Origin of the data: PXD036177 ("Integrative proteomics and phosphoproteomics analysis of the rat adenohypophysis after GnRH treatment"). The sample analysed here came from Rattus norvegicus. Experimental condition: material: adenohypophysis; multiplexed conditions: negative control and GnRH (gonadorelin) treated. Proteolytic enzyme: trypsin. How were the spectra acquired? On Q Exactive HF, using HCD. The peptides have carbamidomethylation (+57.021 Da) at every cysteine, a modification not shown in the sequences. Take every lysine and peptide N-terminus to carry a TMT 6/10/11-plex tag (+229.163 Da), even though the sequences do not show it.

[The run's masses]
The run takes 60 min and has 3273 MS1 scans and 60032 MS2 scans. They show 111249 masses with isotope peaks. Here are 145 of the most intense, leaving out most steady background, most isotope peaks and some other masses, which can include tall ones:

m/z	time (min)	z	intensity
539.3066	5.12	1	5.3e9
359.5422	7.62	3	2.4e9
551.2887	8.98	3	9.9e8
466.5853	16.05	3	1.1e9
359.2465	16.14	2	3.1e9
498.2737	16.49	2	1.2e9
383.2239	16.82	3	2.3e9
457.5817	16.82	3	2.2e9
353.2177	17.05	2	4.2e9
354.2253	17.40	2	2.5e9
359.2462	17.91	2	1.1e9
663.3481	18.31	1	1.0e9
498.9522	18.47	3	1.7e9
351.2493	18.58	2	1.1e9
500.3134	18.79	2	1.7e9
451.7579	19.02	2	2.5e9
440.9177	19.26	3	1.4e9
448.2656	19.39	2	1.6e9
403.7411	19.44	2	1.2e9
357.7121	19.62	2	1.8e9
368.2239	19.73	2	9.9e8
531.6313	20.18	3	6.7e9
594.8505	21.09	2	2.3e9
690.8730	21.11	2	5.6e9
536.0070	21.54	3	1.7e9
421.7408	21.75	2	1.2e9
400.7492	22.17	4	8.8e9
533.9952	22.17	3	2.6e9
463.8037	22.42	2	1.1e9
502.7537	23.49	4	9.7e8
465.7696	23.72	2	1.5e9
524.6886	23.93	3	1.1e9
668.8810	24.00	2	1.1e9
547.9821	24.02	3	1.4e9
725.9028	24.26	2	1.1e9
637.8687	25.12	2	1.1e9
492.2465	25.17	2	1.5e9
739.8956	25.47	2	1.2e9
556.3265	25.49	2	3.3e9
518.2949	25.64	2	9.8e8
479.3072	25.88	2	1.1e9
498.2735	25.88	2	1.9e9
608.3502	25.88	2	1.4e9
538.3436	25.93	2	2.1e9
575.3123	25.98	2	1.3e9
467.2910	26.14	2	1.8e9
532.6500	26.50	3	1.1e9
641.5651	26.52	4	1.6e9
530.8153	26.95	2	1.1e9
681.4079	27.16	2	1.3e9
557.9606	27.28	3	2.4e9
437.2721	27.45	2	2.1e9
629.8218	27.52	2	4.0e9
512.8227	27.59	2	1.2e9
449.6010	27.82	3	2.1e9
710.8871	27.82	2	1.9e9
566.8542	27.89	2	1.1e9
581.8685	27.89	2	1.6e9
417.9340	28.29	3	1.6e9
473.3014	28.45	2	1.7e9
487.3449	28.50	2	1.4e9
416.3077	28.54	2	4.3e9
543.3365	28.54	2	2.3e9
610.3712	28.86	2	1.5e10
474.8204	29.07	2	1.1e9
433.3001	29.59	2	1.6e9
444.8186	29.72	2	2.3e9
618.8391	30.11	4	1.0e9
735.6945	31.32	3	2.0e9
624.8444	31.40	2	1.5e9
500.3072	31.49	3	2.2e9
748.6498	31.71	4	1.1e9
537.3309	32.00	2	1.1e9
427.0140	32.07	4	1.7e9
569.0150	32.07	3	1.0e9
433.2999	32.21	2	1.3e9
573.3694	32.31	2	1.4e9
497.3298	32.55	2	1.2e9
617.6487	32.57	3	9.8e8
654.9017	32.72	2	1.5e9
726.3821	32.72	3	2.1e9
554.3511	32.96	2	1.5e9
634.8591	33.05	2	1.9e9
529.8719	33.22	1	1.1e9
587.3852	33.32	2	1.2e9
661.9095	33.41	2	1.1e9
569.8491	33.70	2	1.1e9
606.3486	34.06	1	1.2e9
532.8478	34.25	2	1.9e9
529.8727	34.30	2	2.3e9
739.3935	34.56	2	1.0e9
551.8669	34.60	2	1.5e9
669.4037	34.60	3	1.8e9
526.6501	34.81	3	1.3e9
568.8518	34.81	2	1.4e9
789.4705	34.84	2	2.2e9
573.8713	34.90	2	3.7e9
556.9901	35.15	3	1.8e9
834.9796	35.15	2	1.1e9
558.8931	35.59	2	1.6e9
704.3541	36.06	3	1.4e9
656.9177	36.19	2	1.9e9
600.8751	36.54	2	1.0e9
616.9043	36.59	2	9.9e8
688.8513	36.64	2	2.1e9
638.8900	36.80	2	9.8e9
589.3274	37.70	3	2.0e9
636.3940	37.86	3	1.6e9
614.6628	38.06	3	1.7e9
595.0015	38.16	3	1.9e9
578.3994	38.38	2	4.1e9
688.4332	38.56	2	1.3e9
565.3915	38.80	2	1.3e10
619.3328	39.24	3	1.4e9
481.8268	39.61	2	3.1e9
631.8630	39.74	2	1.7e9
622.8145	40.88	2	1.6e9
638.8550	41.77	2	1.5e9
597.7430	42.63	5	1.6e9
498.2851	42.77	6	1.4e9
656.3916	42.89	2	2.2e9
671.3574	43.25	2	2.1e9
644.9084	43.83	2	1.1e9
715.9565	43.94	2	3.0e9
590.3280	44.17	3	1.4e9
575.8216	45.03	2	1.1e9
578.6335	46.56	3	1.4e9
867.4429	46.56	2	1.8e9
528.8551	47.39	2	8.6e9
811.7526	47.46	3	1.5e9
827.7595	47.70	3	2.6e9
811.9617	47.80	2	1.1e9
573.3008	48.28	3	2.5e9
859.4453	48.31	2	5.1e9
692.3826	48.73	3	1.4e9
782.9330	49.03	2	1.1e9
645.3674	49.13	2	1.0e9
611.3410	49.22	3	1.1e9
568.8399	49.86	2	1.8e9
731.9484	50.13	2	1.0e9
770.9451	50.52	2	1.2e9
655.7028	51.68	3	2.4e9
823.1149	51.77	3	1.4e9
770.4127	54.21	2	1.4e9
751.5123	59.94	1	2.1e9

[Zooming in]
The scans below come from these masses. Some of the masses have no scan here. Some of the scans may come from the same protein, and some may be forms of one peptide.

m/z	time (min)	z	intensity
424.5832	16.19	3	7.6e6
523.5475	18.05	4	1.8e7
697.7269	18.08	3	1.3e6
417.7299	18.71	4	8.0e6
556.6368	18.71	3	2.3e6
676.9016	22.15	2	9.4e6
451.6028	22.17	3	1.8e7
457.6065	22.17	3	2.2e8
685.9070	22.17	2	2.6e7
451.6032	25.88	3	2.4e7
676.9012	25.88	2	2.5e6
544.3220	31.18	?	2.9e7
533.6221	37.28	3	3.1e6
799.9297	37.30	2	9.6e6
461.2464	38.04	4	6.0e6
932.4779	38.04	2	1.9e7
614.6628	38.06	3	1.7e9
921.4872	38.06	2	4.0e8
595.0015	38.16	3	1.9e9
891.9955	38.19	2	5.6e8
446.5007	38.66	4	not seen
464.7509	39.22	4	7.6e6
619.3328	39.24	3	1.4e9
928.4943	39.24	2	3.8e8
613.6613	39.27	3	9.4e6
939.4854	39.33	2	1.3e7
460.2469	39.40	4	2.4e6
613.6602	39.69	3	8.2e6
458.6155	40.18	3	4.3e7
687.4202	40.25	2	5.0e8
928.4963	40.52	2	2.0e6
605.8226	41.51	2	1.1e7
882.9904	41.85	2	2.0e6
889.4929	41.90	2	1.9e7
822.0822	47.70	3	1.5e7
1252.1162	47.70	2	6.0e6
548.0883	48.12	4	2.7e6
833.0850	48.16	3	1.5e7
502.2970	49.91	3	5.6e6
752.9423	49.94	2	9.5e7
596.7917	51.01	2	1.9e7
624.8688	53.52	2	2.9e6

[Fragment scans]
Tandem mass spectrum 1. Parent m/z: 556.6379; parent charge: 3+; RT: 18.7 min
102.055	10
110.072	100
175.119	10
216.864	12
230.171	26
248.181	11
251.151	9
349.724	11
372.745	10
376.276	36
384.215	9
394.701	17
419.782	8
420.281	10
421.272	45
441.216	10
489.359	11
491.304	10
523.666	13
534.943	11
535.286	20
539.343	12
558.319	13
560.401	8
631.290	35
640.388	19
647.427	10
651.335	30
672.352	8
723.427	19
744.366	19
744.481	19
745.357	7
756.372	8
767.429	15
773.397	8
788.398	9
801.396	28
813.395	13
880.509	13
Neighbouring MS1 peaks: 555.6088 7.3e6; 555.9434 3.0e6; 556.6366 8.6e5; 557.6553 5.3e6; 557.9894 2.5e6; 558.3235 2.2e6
What each peak is:
376.28 → y_1
491.30 → y_2
651.34 → y_3
788.40 → y_4
394.70 → y_4^2
767.43 → b_5
384.22 → b_5^2
880.51 → b_6
102.06 → imm E
110.07 → imm H
230.17 → intact tag
ID: AHLSELHCDK
Confidence in the match: 99%
Protein: Hemoglobin subunit beta-1 (Hbb, P02091) (or a close relative)

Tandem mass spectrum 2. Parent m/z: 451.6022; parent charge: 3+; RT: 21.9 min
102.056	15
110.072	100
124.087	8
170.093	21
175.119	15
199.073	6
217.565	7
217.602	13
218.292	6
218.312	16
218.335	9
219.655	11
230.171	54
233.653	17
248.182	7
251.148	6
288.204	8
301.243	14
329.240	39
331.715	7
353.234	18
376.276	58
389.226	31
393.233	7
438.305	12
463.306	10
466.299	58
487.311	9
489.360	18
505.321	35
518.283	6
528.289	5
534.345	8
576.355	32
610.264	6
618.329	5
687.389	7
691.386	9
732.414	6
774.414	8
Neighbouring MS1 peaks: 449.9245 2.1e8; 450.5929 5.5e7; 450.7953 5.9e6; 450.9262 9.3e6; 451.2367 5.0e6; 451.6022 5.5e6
What each peak is:
376.28 → y_1
505.32 → y_2
576.36 → y_3
691.39 → y_4
774.41 → y_5
329.24 → b_1
466.30 → b_2
233.65 → b_2^2
331.72 → b_4^2
389.23 → b_5^2
487.31 → y_2-H2O
301.24 → a_1
438.31 → a_2
199.07 → internal T[-18.0106]D
102.06 → imm E
110.07 → imm H
230.17 → intact tag
ID: VHLT[-18.0106]DAEK
Confidence in the match: 90%
Protein: Hemoglobin subunit beta-1 (Hbb, P02091) (or a close relative)

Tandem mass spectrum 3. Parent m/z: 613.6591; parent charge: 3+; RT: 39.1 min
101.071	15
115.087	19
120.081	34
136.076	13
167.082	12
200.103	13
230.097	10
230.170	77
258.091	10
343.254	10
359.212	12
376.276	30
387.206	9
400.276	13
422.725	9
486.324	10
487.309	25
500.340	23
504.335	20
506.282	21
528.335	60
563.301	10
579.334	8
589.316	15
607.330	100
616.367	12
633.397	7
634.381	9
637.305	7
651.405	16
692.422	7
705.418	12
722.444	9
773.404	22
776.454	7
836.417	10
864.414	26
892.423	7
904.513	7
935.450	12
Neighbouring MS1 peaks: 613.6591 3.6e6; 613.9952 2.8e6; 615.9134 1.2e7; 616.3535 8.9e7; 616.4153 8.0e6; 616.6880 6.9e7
What each peak is: none made
ID: no confident match

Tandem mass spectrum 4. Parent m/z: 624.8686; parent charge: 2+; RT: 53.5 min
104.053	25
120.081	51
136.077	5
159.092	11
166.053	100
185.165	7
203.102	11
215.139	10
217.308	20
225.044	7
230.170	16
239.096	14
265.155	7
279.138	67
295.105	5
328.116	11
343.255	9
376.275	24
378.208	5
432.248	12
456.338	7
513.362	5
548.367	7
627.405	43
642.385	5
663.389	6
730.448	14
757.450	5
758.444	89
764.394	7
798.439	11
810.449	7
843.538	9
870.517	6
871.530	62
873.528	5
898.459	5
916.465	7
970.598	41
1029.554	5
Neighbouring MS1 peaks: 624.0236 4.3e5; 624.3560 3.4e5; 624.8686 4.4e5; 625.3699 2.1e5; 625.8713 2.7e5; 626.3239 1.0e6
What each peak is:
166.05 → y_1
279.14 → y_2
378.21 → y_3
343.26 → b_1
456.34 → b_2
513.36 → b_3
627.41 → b_4
758.44 → b_5
871.53 → b_6
970.60 → b_7
215.14 → y_2-CH4SO
730.45 → a_5
843.54 → a_6
104.05 → imm M
230.17 → intact tag
ID: LLGNMIVIM[+15.9949]
Confidence in the match: 99%
Protein: a variant or close relative of Hemoglobin subunit beta-1 (Hbb, P02091)

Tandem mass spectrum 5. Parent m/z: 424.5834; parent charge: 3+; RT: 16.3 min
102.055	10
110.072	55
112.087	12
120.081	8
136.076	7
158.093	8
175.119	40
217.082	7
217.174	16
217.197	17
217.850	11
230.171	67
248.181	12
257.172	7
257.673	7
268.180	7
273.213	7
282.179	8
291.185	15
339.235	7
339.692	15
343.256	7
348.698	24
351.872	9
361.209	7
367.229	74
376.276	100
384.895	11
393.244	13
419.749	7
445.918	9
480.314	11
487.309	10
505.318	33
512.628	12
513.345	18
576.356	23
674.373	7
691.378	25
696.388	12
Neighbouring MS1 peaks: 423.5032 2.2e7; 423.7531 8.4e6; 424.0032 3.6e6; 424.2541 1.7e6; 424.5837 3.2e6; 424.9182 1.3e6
Against scan 2, this peptide measures about 81.06 Da lighter. Shared peaks include scan 2's y_1, y_2, y_3 and y_4. Moved by the same mass, divided by the ion's charge: scan 2's b_4^2 to 291.19 (b_3^2 here), b_5^2 to 348.70 (b_4^2 here).
What each peak is:
376.28 → y_1
505.32 → y_2
576.36 → y_3
691.38 → y_4
367.23 → b_1
480.31 → b_2
291.19 → b_3^2
696.39 → b_4
348.70 → b_4^2
487.31 → y_2-H2O
282.18 → b_3-H2O^2
339.69 → b_4-H2O^2
339.24 → a_1
217.08 → internal TD
102.06 → imm E
110.07 → imm H
230.17 → intact tag
ID: HLTDAEK
Confidence in the match: 99%
Protein: Hemoglobin subunit beta-1 (Hbb, P02091) (or a close relative)

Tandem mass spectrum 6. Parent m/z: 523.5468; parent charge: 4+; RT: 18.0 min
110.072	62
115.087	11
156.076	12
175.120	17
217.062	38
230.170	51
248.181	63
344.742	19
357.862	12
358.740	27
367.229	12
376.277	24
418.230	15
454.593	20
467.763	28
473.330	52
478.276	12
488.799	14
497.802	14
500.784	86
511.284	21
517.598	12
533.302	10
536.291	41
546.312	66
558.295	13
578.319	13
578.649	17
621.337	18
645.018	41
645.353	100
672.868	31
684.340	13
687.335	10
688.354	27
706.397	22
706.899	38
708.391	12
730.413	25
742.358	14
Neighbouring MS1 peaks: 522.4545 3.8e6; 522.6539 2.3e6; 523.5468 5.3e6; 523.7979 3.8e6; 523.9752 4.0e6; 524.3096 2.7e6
What each peak is:
376.28 → y_1
473.33 → y_2
730.41 → y_4
500.78 → y_7^2
558.30 → y_8^2
688.35 → y_10^2
358.74 → b_2^2
488.80 → b_4^2
546.31 → b_5^2
454.59 → b_8^3
672.87 → b_8-NH3^2
230.17 → intact tag
ID: EKPYN[+0.9840]GGRPCPK
Confidence in the match: 99%
Protein: Thrombospondin type-1 domain-containing protein 7A (Thsd7a, F1MA97)

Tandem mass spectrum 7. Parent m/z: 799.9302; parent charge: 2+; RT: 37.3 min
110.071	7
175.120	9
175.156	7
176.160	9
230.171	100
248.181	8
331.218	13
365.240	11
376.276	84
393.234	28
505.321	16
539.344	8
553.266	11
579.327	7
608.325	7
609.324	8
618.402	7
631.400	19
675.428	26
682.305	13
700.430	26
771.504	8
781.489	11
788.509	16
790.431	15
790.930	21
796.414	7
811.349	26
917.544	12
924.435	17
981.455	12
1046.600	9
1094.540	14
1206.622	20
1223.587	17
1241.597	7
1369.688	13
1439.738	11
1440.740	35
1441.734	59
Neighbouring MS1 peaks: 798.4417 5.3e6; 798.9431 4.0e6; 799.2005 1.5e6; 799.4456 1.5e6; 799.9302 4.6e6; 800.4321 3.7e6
What each peak is:
376.28 → y_1
505.32 → y_2
618.40 → y_3
675.43 → y_4
788.51 → y_5
917.54 → y_6
1046.60 → y_7
1206.62 → y_8
393.23 → b_1
553.27 → b_2
682.31 → b_3
811.35 → b_4
924.44 → b_5
981.46 → b_6
1094.54 → b_7
1223.59 → b_8
365.24 → a_1
790.93 → precursor-H2O^2
230.17 → intact tag
ID: YCEELGLEK
Confidence in the match: 99%
Protein: Thrombospondin type-1 domain-containing protein 7A (Thsd7a, F1MA97)

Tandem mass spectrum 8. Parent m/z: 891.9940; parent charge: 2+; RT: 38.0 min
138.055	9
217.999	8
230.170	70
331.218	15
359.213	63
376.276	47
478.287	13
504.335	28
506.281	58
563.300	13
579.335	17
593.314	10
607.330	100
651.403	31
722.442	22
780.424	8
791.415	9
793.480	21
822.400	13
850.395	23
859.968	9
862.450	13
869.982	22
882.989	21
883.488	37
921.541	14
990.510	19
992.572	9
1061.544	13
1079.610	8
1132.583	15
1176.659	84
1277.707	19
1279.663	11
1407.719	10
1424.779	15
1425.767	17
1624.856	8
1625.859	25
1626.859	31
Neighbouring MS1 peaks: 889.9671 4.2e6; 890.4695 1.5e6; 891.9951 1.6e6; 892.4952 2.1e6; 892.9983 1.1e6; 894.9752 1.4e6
What each peak is:
376.28 → y_1
504.34 → y_2
651.40 → y_3
722.44 → y_4
793.48 → y_5
921.54 → y_6
992.57 → y_7
1079.61 → y_8
1176.66 → y_9
1277.71 → y_10
1424.78 → y_11
359.21 → b_1
506.28 → b_2
607.33 → b_3
791.42 → b_5
862.45 → b_6
990.51 → b_7
1061.54 → b_8
1132.58 → b_9
1279.66 → b_10
1407.72 → b_11
331.22 → a_1
478.29 → a_2
579.34 → a_3
882.99 → precursor-H2O^2
883.49 → precursor-NH3^2
230.17 → intact tag
ID: EFTPSAQAAFQK
Confidence in the match: 99%
Protein: a variant or close relative of Hemoglobin subunit beta-1 (Hbb, P02091)

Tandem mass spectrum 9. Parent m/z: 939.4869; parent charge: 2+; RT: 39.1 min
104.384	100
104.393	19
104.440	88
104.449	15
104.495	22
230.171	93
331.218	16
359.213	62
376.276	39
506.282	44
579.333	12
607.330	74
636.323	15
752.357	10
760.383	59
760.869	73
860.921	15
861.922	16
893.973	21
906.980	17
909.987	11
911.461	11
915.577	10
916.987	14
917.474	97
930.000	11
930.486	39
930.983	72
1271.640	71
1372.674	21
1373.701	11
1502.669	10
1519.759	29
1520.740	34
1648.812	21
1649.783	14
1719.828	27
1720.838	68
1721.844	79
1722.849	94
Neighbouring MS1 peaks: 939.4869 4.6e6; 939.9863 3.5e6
What each peak is: none made
ID: no peptide assigned

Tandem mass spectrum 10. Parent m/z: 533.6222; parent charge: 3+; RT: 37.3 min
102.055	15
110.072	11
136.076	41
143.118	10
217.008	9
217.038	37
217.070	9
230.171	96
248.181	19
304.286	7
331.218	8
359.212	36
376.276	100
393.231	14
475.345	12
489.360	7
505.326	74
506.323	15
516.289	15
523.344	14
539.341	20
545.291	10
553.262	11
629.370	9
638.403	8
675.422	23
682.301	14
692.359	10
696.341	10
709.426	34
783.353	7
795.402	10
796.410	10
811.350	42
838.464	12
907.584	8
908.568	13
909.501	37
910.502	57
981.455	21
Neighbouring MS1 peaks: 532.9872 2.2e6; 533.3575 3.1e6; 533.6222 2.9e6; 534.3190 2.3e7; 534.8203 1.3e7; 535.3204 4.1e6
Same neutral mass as scan 7, at another charge and at about the same time. Recurring here: scan 7's b_1, b_2, b_3, b_4, b_6, y_1 and y_4.
What each peak is:
376.28 → y_1
675.42 → y_4
393.23 → b_1
553.26 → b_2
682.30 → b_3
811.35 → b_4
981.46 → b_6
783.35 → a_4
102.06 → imm E
136.08 → imm Y
230.17 → intact tag
ID: YCEELGLEK
Confidence in the match: 99%
Protein: Thrombospondin type-1 domain-containing protein 7A (Thsd7a, F1MA97)

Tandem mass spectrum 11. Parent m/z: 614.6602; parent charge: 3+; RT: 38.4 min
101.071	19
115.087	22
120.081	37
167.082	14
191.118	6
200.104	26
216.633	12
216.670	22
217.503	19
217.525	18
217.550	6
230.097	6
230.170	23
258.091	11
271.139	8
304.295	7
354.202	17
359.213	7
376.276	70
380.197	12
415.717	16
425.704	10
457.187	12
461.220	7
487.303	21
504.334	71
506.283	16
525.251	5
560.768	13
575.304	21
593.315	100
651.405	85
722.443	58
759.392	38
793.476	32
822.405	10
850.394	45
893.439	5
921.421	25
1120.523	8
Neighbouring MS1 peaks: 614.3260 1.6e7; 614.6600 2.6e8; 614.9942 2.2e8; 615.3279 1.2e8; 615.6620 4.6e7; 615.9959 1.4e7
What each peak is:
376.28 → y_1
504.33 → y_2
651.41 → y_3
722.44 → y_4
793.48 → y_5
359.21 → b_1
506.28 → b_2
593.32 → b_3
850.39 → b_5
921.42 → b_6
1120.52 → b_8
487.30 → y_2-NH3
575.30 → b_3-H2O
822.41 → a_5
893.44 → a_6
200.10 → internal AQ
230.10 → internal PC-CO
258.09 → internal PC
271.14 → internal AQA
457.19 → internal PCAQ
101.07 → imm Q
120.08 → imm F
230.17 → intact tag
ID: EFSPCAQAAFQK
Confidence in the match: 99%
Protein: a variant or close relative of Hemoglobin subunit beta-1 (Hbb, P02091)

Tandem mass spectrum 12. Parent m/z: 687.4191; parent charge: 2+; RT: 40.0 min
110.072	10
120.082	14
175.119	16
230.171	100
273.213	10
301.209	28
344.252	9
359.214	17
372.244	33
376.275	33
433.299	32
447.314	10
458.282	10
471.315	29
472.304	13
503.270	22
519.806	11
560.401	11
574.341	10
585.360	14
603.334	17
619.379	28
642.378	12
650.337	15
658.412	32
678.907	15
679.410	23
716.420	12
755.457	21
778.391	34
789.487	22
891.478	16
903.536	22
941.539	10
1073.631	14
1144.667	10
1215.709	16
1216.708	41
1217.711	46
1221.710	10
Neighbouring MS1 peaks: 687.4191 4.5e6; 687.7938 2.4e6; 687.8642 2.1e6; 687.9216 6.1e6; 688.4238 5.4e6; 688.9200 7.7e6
What each peak is:
376.28 → y_1
433.30 → y_2
619.38 → y_3
789.49 → y_5
903.54 → y_6
1073.63 → y_8
301.21 → b_1
372.24 → b_2
471.32 → b_3
585.36 → b_4
642.38 → b_5
755.46 → b_6
941.54 → b_7
273.21 → a_1
344.25 → a_2
678.91 → precursor-NH3^2
230.17 → intact tag
679.41 → precursor-NH3^2 13C
ID: AAVNGLWGK
Confidence in the match: 99%
Protein: Hemoglobin subunit beta-1 (Hbb, P02091) (or a close relative)

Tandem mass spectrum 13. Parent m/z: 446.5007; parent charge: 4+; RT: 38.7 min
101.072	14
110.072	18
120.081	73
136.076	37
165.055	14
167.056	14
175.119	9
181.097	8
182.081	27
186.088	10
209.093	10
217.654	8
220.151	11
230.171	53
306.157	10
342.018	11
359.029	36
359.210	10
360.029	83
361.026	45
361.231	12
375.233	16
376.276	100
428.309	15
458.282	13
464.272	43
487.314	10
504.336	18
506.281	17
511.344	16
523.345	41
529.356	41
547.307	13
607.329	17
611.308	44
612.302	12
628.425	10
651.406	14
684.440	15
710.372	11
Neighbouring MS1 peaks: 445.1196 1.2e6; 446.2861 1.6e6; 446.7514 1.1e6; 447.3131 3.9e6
The same neutral mass as scan 8, in a different charge state. Shared peaks include scan 8's b_1, b_2, b_3, y_1, y_2 and y_3.
What each peak is:
376.28 → y_1
504.34 → y_2
651.41 → y_3
359.21 → b_1
506.28 → b_2
607.33 → b_3
101.07 → imm Q
120.08 → imm F
230.17 → intact tag
ID: EFTPSAQAAFQK
Confidence in the match: 99%
Protein: a variant or close relative of Hemoglobin subunit beta-1 (Hbb, P02091)

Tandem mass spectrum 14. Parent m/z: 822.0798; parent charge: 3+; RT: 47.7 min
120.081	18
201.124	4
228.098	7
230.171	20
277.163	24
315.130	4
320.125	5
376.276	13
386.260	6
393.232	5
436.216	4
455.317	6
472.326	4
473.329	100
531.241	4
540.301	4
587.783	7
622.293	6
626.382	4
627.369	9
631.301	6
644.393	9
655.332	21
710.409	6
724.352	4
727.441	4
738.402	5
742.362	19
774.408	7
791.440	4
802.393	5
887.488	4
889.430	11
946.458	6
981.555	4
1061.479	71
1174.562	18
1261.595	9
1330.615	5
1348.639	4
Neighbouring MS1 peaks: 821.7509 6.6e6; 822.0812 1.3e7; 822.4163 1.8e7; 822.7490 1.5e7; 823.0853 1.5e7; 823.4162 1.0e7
What each peak is: none made
ID: no peptide assigned

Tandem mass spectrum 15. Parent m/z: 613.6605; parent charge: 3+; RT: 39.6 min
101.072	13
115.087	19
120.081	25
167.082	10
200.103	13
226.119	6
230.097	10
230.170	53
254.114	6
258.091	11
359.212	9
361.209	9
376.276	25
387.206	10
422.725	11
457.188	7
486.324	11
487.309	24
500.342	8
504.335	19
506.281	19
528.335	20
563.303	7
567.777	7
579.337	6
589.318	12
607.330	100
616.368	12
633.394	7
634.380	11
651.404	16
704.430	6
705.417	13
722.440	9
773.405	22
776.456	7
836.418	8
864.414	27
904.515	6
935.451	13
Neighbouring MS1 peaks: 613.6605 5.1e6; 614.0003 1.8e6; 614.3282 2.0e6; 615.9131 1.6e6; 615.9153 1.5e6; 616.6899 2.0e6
What each peak is: none made
ID: none found

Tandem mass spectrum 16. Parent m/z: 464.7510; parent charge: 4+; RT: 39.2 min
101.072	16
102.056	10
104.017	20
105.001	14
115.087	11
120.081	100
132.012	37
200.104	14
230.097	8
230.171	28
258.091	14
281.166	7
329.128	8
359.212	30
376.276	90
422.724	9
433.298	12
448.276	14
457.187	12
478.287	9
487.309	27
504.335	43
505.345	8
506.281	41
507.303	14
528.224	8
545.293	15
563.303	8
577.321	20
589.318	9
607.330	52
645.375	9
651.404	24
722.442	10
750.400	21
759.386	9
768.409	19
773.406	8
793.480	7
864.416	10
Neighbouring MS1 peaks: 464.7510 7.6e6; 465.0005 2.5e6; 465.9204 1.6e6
What each peak is:
376.28 → y_1
504.34 → y_2
651.40 → y_3
722.44 → y_4
793.48 → y_5
359.21 → b_1
506.28 → b_2
607.33 → b_3
864.42 → b_5
487.31 → y_2-NH3
589.32 → b_3-H2O
478.29 → a_2
200.10 → internal AQ
230.10 → internal PC-CO
258.09 → internal PC
329.13 → internal PCA
457.19 → internal PCAQ
528.22 → internal PCAQA
101.07 → imm Q
102.06 → imm E
120.08 → imm F
230.17 → intact tag
ID: EFTPCAQAAFQK
Confidence in the match: 99%
Protein: Hemoglobin subunit beta-1 (Hbb, P02091) (or a close relative)

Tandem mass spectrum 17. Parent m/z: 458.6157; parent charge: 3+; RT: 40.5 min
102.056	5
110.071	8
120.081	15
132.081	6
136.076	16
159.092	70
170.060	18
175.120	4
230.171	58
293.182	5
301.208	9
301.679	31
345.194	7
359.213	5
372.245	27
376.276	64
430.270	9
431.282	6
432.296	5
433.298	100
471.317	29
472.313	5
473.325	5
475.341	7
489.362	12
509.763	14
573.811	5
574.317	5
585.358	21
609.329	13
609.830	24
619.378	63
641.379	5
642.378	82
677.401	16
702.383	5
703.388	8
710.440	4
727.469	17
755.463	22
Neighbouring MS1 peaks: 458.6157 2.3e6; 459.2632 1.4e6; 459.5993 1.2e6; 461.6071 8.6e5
The same neutral mass as scan 12, in a different charge state. The peaks in common include scan 12's b_2, b_3, b_4, b_5, b_6, y_1, y_2 and y_3.
What each peak is:
376.28 → y_1
433.30 → y_2
619.38 → y_3
301.21 → b_1
372.25 → b_2
471.32 → b_3
585.36 → b_4
642.38 → b_5
755.46 → b_6
301.68 → y_3-NH3^2
727.47 → a_6
159.09 → imm W
230.17 → intact tag
ID: AAVNGLWGK
Confidence in the match: 99%
Protein: Hemoglobin subunit beta-1 (Hbb, P02091) (or a close relative)

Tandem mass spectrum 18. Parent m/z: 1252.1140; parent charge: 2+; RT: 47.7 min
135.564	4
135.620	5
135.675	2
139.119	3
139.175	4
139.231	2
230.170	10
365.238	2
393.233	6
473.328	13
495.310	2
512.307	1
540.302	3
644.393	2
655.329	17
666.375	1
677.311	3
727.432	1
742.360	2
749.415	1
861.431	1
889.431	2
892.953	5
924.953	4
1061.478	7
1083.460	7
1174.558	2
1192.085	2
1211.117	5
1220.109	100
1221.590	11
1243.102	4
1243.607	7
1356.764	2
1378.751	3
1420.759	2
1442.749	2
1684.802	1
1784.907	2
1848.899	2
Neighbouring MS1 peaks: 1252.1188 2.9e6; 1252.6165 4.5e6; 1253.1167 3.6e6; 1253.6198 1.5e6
What each peak is:
473.33 → y_2
644.39 → y_4
1420.76 → y_12
1848.90 → y_16
924.95 → y_16^2
393.23 → b_1
540.30 → b_2
655.33 → b_3
742.36 → b_4
889.43 → b_5
1083.46 → b_7
727.43 → y_5-CH4SO
1356.76 → y_12-CH4SO
1784.91 → y_16-CH4SO
892.95 → y_16-CH4SO^2
365.24 → a_1
512.31 → a_2
861.43 → a_5
1220.11 → precursor-CH4SO^2
1243.10 → precursor-H2O^2
1243.61 → precursor-NH3^2
230.17 → intact tag
ID: YFDSFGDLSSASAIM[+15.9949]GNPK plus a sodium ion in place of a proton (+21.982 Da), site not determined
Confidence in the match: 40%
Protein: Hemoglobin subunit beta-1 (Hbb, P02091) (or a close relative), if the peptide is right

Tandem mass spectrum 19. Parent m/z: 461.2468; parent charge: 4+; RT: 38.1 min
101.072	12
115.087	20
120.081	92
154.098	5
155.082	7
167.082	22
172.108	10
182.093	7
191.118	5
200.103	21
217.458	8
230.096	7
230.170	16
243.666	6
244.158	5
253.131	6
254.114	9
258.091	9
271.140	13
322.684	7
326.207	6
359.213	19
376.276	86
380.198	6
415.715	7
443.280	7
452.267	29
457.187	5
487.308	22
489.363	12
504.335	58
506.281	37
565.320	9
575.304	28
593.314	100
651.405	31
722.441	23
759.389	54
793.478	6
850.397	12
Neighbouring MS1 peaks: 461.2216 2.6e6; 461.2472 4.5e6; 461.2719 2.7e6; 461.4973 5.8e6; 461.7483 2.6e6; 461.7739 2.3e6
The same neutral mass as scan 11, at another charge and at about the same time. Shared peaks include scan 11's b_2, b_3, b_5, y_1, y_2, y_3, y_4 and y_5.
What each peak is:
376.28 → y_1
504.34 → y_2
651.41 → y_3
326.21 → y_3^2
722.44 → y_4
793.48 → y_5
359.21 → b_1
506.28 → b_2
593.31 → b_3
850.40 → b_5
487.31 → y_2-NH3
244.16 → y_2-NH3^2
575.30 → b_3-H2O
565.32 → a_3
172.11 → internal AQ-CO
200.10 → internal AQ
230.10 → internal PC-CO
258.09 → internal PC
271.14 → internal AQA
457.19 → internal PCAQ
101.07 → imm Q
120.08 → imm F
230.17 → intact tag
ID: EFSPCAQAAFQK
Confidence in the match: 99%
Protein: a variant or close relative of Hemoglobin subunit beta-1 (Hbb, P02091)

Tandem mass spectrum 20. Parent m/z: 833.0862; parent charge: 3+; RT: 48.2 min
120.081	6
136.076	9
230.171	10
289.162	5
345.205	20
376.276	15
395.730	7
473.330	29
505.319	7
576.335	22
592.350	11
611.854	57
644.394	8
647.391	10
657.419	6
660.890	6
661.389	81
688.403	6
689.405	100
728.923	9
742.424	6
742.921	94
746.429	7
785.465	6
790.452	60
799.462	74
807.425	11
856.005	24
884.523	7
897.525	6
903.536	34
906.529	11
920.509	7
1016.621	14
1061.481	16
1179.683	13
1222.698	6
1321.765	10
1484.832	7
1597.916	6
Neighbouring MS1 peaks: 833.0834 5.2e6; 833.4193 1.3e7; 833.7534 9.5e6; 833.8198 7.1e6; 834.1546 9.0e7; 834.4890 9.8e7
What each peak is:
376.28 → y_1
473.33 → y_2
644.39 → y_4
807.43 → y_5
920.51 → y_6
1061.48 → b_7
120.08 → imm F
136.08 → imm Y
230.17 → intact tag
ID: YFDSFGDLSSASAIM[+31.9898]GNPK
Confidence in the match: 40%
Protein: Hemoglobin subunit beta-1 (Hbb, P02091) (or a close relative), if the peptide is right

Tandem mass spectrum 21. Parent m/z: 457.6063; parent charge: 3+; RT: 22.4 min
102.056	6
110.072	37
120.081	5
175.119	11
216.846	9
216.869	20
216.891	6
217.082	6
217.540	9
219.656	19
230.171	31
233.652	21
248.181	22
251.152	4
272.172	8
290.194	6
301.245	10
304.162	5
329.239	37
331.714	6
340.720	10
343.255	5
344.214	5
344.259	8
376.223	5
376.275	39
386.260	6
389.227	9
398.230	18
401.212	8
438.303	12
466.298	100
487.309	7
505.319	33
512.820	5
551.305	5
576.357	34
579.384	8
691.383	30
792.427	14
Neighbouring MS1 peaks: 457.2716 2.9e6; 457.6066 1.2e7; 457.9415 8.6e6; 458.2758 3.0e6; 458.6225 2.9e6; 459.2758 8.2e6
Relative to scan 2, this peptide measures about 18.01 Da heavier. Recurring here: that scan's b_1, b_2, b_2^2, y_1, y_2, y_3 and y_4. Moved by the same mass, divided by the ion's charge: that scan's b_4^2 to 340.72, b_5^2 to 398.23, y_5 to 792.43.
What each peak is:
376.28 → y_1
505.32 → y_2
576.36 → y_3
691.38 → y_4
792.43 → y_5
329.24 → b_1
466.30 → b_2
233.65 → b_2^2
579.38 → b_3
290.19 → b_3^2
340.72 → b_4^2
398.23 → b_5^2
487.31 → y_2-H2O
331.71 → b_4-H2O^2
389.23 → b_5-H2O^2
301.25 → a_1
438.30 → a_2
217.08 → internal TD
251.15 → internal HL
102.06 → imm E
110.07 → imm H
230.17 → intact tag
ID: VHLTDAEK
Confidence in the match: 99%
Protein: Hemoglobin subunit beta-1 (Hbb, P02091) (or a close relative)

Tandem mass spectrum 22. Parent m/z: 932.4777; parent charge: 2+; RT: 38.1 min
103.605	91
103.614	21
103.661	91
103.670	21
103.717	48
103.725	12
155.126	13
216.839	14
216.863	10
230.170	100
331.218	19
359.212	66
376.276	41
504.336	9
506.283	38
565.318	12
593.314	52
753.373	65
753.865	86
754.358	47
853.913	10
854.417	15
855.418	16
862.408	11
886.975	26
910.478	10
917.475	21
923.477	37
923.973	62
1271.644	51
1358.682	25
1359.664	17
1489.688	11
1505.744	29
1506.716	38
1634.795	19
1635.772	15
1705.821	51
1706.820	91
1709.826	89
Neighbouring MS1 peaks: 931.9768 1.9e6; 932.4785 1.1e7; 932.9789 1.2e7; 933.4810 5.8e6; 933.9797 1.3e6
What each peak is: none made
ID: no confident match

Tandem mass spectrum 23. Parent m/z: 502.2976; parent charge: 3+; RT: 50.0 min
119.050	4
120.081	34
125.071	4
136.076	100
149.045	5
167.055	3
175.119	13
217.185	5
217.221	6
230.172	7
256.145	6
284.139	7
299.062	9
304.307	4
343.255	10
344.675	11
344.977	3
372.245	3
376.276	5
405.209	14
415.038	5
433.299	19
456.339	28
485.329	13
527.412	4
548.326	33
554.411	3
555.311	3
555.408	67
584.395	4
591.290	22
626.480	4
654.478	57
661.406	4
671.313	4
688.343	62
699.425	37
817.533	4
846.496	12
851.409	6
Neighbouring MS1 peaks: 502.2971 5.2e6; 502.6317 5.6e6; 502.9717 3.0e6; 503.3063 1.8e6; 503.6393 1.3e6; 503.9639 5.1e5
What each peak is:
175.12 → y_1
405.21 → y_3
591.29 → y_4
688.34 → y_5
344.68 → y_5^2
851.41 → y_6
343.26 → b_1
456.34 → b_2
555.41 → b_3
654.48 → b_4
817.53 → b_5
671.31 → y_5-NH3
527.41 → a_3
626.48 → a_4
256.15 → internal PW-CO
284.14 → internal PW
136.08 → imm Y
230.17 → intact tag
ID: LLVVYPWTQ[+0.9840]R
Confidence in the match: 98%
Protein: Hemoglobin subunit beta-1 (Hbb, P02091) (or a close relative)

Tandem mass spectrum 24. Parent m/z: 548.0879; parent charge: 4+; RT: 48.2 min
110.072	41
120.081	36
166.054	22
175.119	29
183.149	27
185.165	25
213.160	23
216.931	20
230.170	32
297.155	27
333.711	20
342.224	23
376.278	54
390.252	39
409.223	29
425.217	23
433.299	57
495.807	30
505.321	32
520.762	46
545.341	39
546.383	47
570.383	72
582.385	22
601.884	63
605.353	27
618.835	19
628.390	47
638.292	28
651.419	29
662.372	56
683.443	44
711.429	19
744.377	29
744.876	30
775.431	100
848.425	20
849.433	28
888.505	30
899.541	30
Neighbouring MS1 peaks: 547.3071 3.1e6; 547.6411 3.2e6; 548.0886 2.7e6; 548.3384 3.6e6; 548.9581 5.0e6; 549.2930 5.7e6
What each peak is:
376.28 → y_1
433.30 → y_2
546.38 → y_3
683.44 → y_4
342.22 → y_4^2
495.81 → y_7^2
545.34 → y_8^2
601.88 → y_9^2
651.42 → y_10^2
628.39 → b_4
775.43 → b_5
888.51 → b_6
605.35 → b_15^3
333.71 → y_4-NH3^2
711.43 → b_5-CH4SO
185.17 → internal IV-CO
213.16 → internal IV
110.07 → imm H
230.17 → intact tag
ID: LLGN[+0.9840]M[+15.9949]IVIVLGHHLGK
Confidence in the match: 95%
Protein: Hemoglobin subunit beta-1 (Hbb, P02091) (or a close relative)

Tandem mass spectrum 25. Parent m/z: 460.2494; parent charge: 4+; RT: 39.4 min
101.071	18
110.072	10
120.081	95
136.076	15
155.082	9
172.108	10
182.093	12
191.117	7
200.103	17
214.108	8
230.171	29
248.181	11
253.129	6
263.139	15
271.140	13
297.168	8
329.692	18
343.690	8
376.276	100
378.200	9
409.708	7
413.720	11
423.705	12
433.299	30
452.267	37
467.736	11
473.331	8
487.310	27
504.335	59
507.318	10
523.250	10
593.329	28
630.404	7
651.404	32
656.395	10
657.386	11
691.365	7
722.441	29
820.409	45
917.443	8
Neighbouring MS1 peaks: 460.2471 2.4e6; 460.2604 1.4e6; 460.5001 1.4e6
What each peak is:
376.28 → y_1
504.34 → y_2
651.40 → y_3
722.44 → y_4
917.44 → b_6
487.31 → y_2-NH3
172.11 → internal AQ-CO
200.10 → internal AQ
271.14 → internal AQA
101.07 → imm Q
120.08 → imm F
230.17 → intact tag
ID: EFT[-18.0106]PCAQAAFQK
Confidence in the match: 30%
Competing matches: E[-18.0106]FTPCAQAAFQK (10%)
Localization is not certain.
Protein: Hemoglobin subunit beta-1 (Hbb, P02091) (or a close relative), if the peptide is right

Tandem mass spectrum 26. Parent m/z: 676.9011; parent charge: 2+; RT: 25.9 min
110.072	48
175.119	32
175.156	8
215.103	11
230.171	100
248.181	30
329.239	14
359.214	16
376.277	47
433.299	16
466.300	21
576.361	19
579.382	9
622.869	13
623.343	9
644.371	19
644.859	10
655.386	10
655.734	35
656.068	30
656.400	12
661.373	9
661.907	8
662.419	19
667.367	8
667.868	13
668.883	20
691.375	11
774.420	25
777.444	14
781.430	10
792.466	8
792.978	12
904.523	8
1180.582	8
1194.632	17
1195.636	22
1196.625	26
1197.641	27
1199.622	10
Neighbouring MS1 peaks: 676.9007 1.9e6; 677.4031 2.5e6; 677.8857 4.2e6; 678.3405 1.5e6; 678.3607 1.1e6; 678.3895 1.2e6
Same neutral mass as scan 2, at another charge, but 4 min later. Recurring here: that scan's b_1, b_2, y_1, y_3, y_4 and y_5.
What each peak is:
376.28 → y_1
576.36 → y_3
691.38 → y_4
774.42 → y_5
329.24 → b_1
466.30 → b_2
579.38 → b_3
662.42 → b_4
777.44 → b_5
110.07 → imm H
230.17 → intact tag
ID: VHLT[-18.0106]DAEK
Confidence in the match: 85%
Competing matches: VHLTD[-18.0106]AEK (5%)
Localization is not certain.
Protein: Hemoglobin subunit beta-1 (Hbb, P02091) (or a close relative)

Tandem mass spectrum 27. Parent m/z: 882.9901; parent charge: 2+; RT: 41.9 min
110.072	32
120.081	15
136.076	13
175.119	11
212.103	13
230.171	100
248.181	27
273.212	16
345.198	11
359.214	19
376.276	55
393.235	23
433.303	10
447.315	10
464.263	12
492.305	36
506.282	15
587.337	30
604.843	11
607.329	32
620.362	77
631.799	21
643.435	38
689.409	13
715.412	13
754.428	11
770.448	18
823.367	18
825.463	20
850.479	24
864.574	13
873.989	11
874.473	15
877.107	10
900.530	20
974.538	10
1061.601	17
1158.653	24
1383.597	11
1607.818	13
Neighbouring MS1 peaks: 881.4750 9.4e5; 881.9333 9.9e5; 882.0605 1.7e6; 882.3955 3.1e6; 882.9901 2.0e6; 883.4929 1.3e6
What each peak is:
376.28 → y_1
1061.60 → y_8
1158.65 → y_9
359.21 → b_1
506.28 → b_2
607.33 → b_3
873.99 → precursor-H2O^2
874.47 → precursor-NH3^2
120.08 → imm F
230.17 → intact tag
ID: EFTPS[-18.0106]AQAAFQK
Confidence in the match: 35%
Protein: a variant or close relative of Hemoglobin subunit beta-1 (Hbb, P02091), if the peptide is right

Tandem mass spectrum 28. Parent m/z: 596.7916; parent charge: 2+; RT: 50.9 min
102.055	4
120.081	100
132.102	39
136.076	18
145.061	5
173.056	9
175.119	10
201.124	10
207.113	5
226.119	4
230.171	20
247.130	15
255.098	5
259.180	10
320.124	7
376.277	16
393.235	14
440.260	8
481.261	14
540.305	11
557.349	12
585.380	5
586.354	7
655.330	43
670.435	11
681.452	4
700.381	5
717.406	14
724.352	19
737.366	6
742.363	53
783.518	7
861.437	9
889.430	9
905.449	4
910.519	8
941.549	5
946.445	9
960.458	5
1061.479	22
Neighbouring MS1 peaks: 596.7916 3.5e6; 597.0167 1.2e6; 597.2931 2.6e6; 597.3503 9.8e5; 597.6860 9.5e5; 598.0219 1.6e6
What each peak is:
132.10 → y_1
247.13 → y_2
393.24 → b_1
540.31 → b_2
655.33 → b_3
742.36 → b_4
889.43 → b_5
946.45 → b_6
1061.48 → b_7
724.35 → b_4-H2O
861.44 → a_5
145.06 → internal GD-CO
173.06 → internal GD
320.12 → internal FGD
120.08 → imm F
136.08 → imm Y
230.17 → intact tag
ID: YFDSFGDL
Confidence in the match: 99%
Protein: Hemoglobin subunit beta-1 (Hbb, P02091) (or a close relative)

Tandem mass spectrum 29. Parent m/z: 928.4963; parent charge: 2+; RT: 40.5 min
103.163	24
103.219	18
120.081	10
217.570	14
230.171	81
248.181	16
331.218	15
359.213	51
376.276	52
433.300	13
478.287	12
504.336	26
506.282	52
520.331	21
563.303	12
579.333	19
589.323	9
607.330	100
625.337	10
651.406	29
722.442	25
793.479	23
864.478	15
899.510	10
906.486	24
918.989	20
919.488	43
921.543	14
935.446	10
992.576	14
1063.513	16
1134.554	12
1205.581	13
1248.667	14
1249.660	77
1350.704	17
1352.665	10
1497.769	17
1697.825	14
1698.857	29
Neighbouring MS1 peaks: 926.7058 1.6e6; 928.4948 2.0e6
The same neutral mass as scan 16, in a different charge state. Shared peaks include scan 16's b_1, b_2, b_3, y_1, y_2, y_3, y_4 and y_5.
What each peak is:
376.28 → y_1
504.34 → y_2
651.41 → y_3
722.44 → y_4
793.48 → y_5
921.54 → y_6
992.58 → y_7
1249.66 → y_9
625.34 → y_9^2
1350.70 → y_10
1497.77 → y_11
359.21 → b_1
506.28 → b_2
607.33 → b_3
935.45 → b_6
1063.51 → b_7
1134.55 → b_8
1205.58 → b_9
1352.67 → b_10
589.32 → b_3-H2O
331.22 → a_1
478.29 → a_2
579.33 → a_3
919.49 → precursor-H2O^2
120.08 → imm F
230.17 → intact tag
ID: EFTPCAQAAFQK
Confidence in the match: 99%
Protein: Hemoglobin subunit beta-1 (Hbb, P02091) (or a close relative)

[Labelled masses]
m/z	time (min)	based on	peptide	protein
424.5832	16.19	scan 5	HLTDAEK	Hbb (or a close relative)
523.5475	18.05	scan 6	EKPYN[+0.9840]GGRPCPK	Thsd7a
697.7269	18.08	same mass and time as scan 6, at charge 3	EKPYN[+0.9840]GGRPCPK	Thsd7a
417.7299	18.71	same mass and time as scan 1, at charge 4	AHLSELHCDK	Hbb (or a close relative)
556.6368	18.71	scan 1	AHLSELHCDK	Hbb (or a close relative)
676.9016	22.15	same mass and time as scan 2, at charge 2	VHLT[-18.0106]DAEK	Hbb (or a close relative)
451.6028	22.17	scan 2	VHLT[-18.0106]DAEK	Hbb (or a close relative)
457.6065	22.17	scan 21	VHLTDAEK	Hbb (or a close relative)
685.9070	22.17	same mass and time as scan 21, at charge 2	VHLTDAEK	Hbb (or a close relative)
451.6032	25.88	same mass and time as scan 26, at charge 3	VHLT[-18.0106]DAEK (site uncertain)	Hbb (or a close relative)
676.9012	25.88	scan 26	VHLT[-18.0106]DAEK (site uncertain)	Hbb (or a close relative)
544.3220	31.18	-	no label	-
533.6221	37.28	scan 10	YCEELGLEK	Thsd7a
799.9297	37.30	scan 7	YCEELGLEK	Thsd7a
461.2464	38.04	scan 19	EFSPCAQAAFQK	a variant or close relative of Hbb
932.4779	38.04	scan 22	no label	-
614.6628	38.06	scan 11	EFSPCAQAAFQK	a variant or close relative of Hbb
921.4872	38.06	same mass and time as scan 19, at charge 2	EFSPCAQAAFQK	a variant or close relative of Hbb
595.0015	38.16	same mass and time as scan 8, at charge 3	EFTPSAQAAFQK	a variant or close relative of Hbb
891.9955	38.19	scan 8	EFTPSAQAAFQK	a variant or close relative of Hbb
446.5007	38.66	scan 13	EFTPSAQAAFQK	a variant or close relative of Hbb
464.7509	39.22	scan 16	EFTPCAQAAFQK	Hbb (or a close relative)
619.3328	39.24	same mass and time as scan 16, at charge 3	EFTPCAQAAFQK	Hbb (or a close relative)
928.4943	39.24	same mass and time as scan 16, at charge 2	EFTPCAQAAFQK	Hbb (or a close relative)
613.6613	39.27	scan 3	no label	-
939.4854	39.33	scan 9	no label	-
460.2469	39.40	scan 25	EFT[-18.0106]PCAQAAFQK (only a guess)	Hbb (or a close relative), if the peptide is right
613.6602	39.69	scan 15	no label	-
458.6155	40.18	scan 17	AAVNGLWGK	Hbb (or a close relative)
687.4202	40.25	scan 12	AAVNGLWGK	Hbb (or a close relative)
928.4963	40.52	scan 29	EFTPCAQAAFQK	Hbb (or a close relative)
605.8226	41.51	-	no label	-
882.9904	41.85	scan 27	EFTPS[-18.0106]AQAAFQK (only a guess)	a variant or close relative of Hbb, if the peptide is right
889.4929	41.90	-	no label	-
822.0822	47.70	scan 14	no label	-
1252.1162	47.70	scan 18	YFDSFGDLSSASAIM[+15.9949]GNPK and a sodium ion in place of a proton (+21.982 Da), position not fixed by the fragments (only a guess)	Hbb (or a close relative), if the peptide is right
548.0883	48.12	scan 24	LLGN[+0.9840]M[+15.9949]IVIVLGHHLGK	Hbb (or a close relative)
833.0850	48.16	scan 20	YFDSFGDLSSASAIM[+31.9898]GNPK (only a guess)	Hbb (or a close relative), if the peptide is right
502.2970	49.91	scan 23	LLVVYPWTQ[+0.9840]R	Hbb (or a close relative)
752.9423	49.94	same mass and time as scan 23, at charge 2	LLVVYPWTQ[+0.9840]R	Hbb (or a close relative)
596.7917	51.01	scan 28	YFDSFGDL	Hbb (or a close relative)
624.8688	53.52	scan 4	LLGNMIVIM[+15.9949]	a variant or close relative of Hbb

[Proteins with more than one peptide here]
- Scans 1, 2, 4, 5, 8, 11, 12, 13, 16, 17, 19, 21, 23, 24, 26, 28 and 29: 11 peptides of Hemoglobin subunit beta-1 (Hbb, P02091) or of its close relatives. Scans 18, 20, 25 and 27 may belong here too.
- Scans 6, 7 and 10: 2 peptides of Thrombospondin type-1 domain-containing protein 7A (Thsd7a, F1MA97). These scans cover residues 1053-1064 and 1252-1260 of its 1645 residues.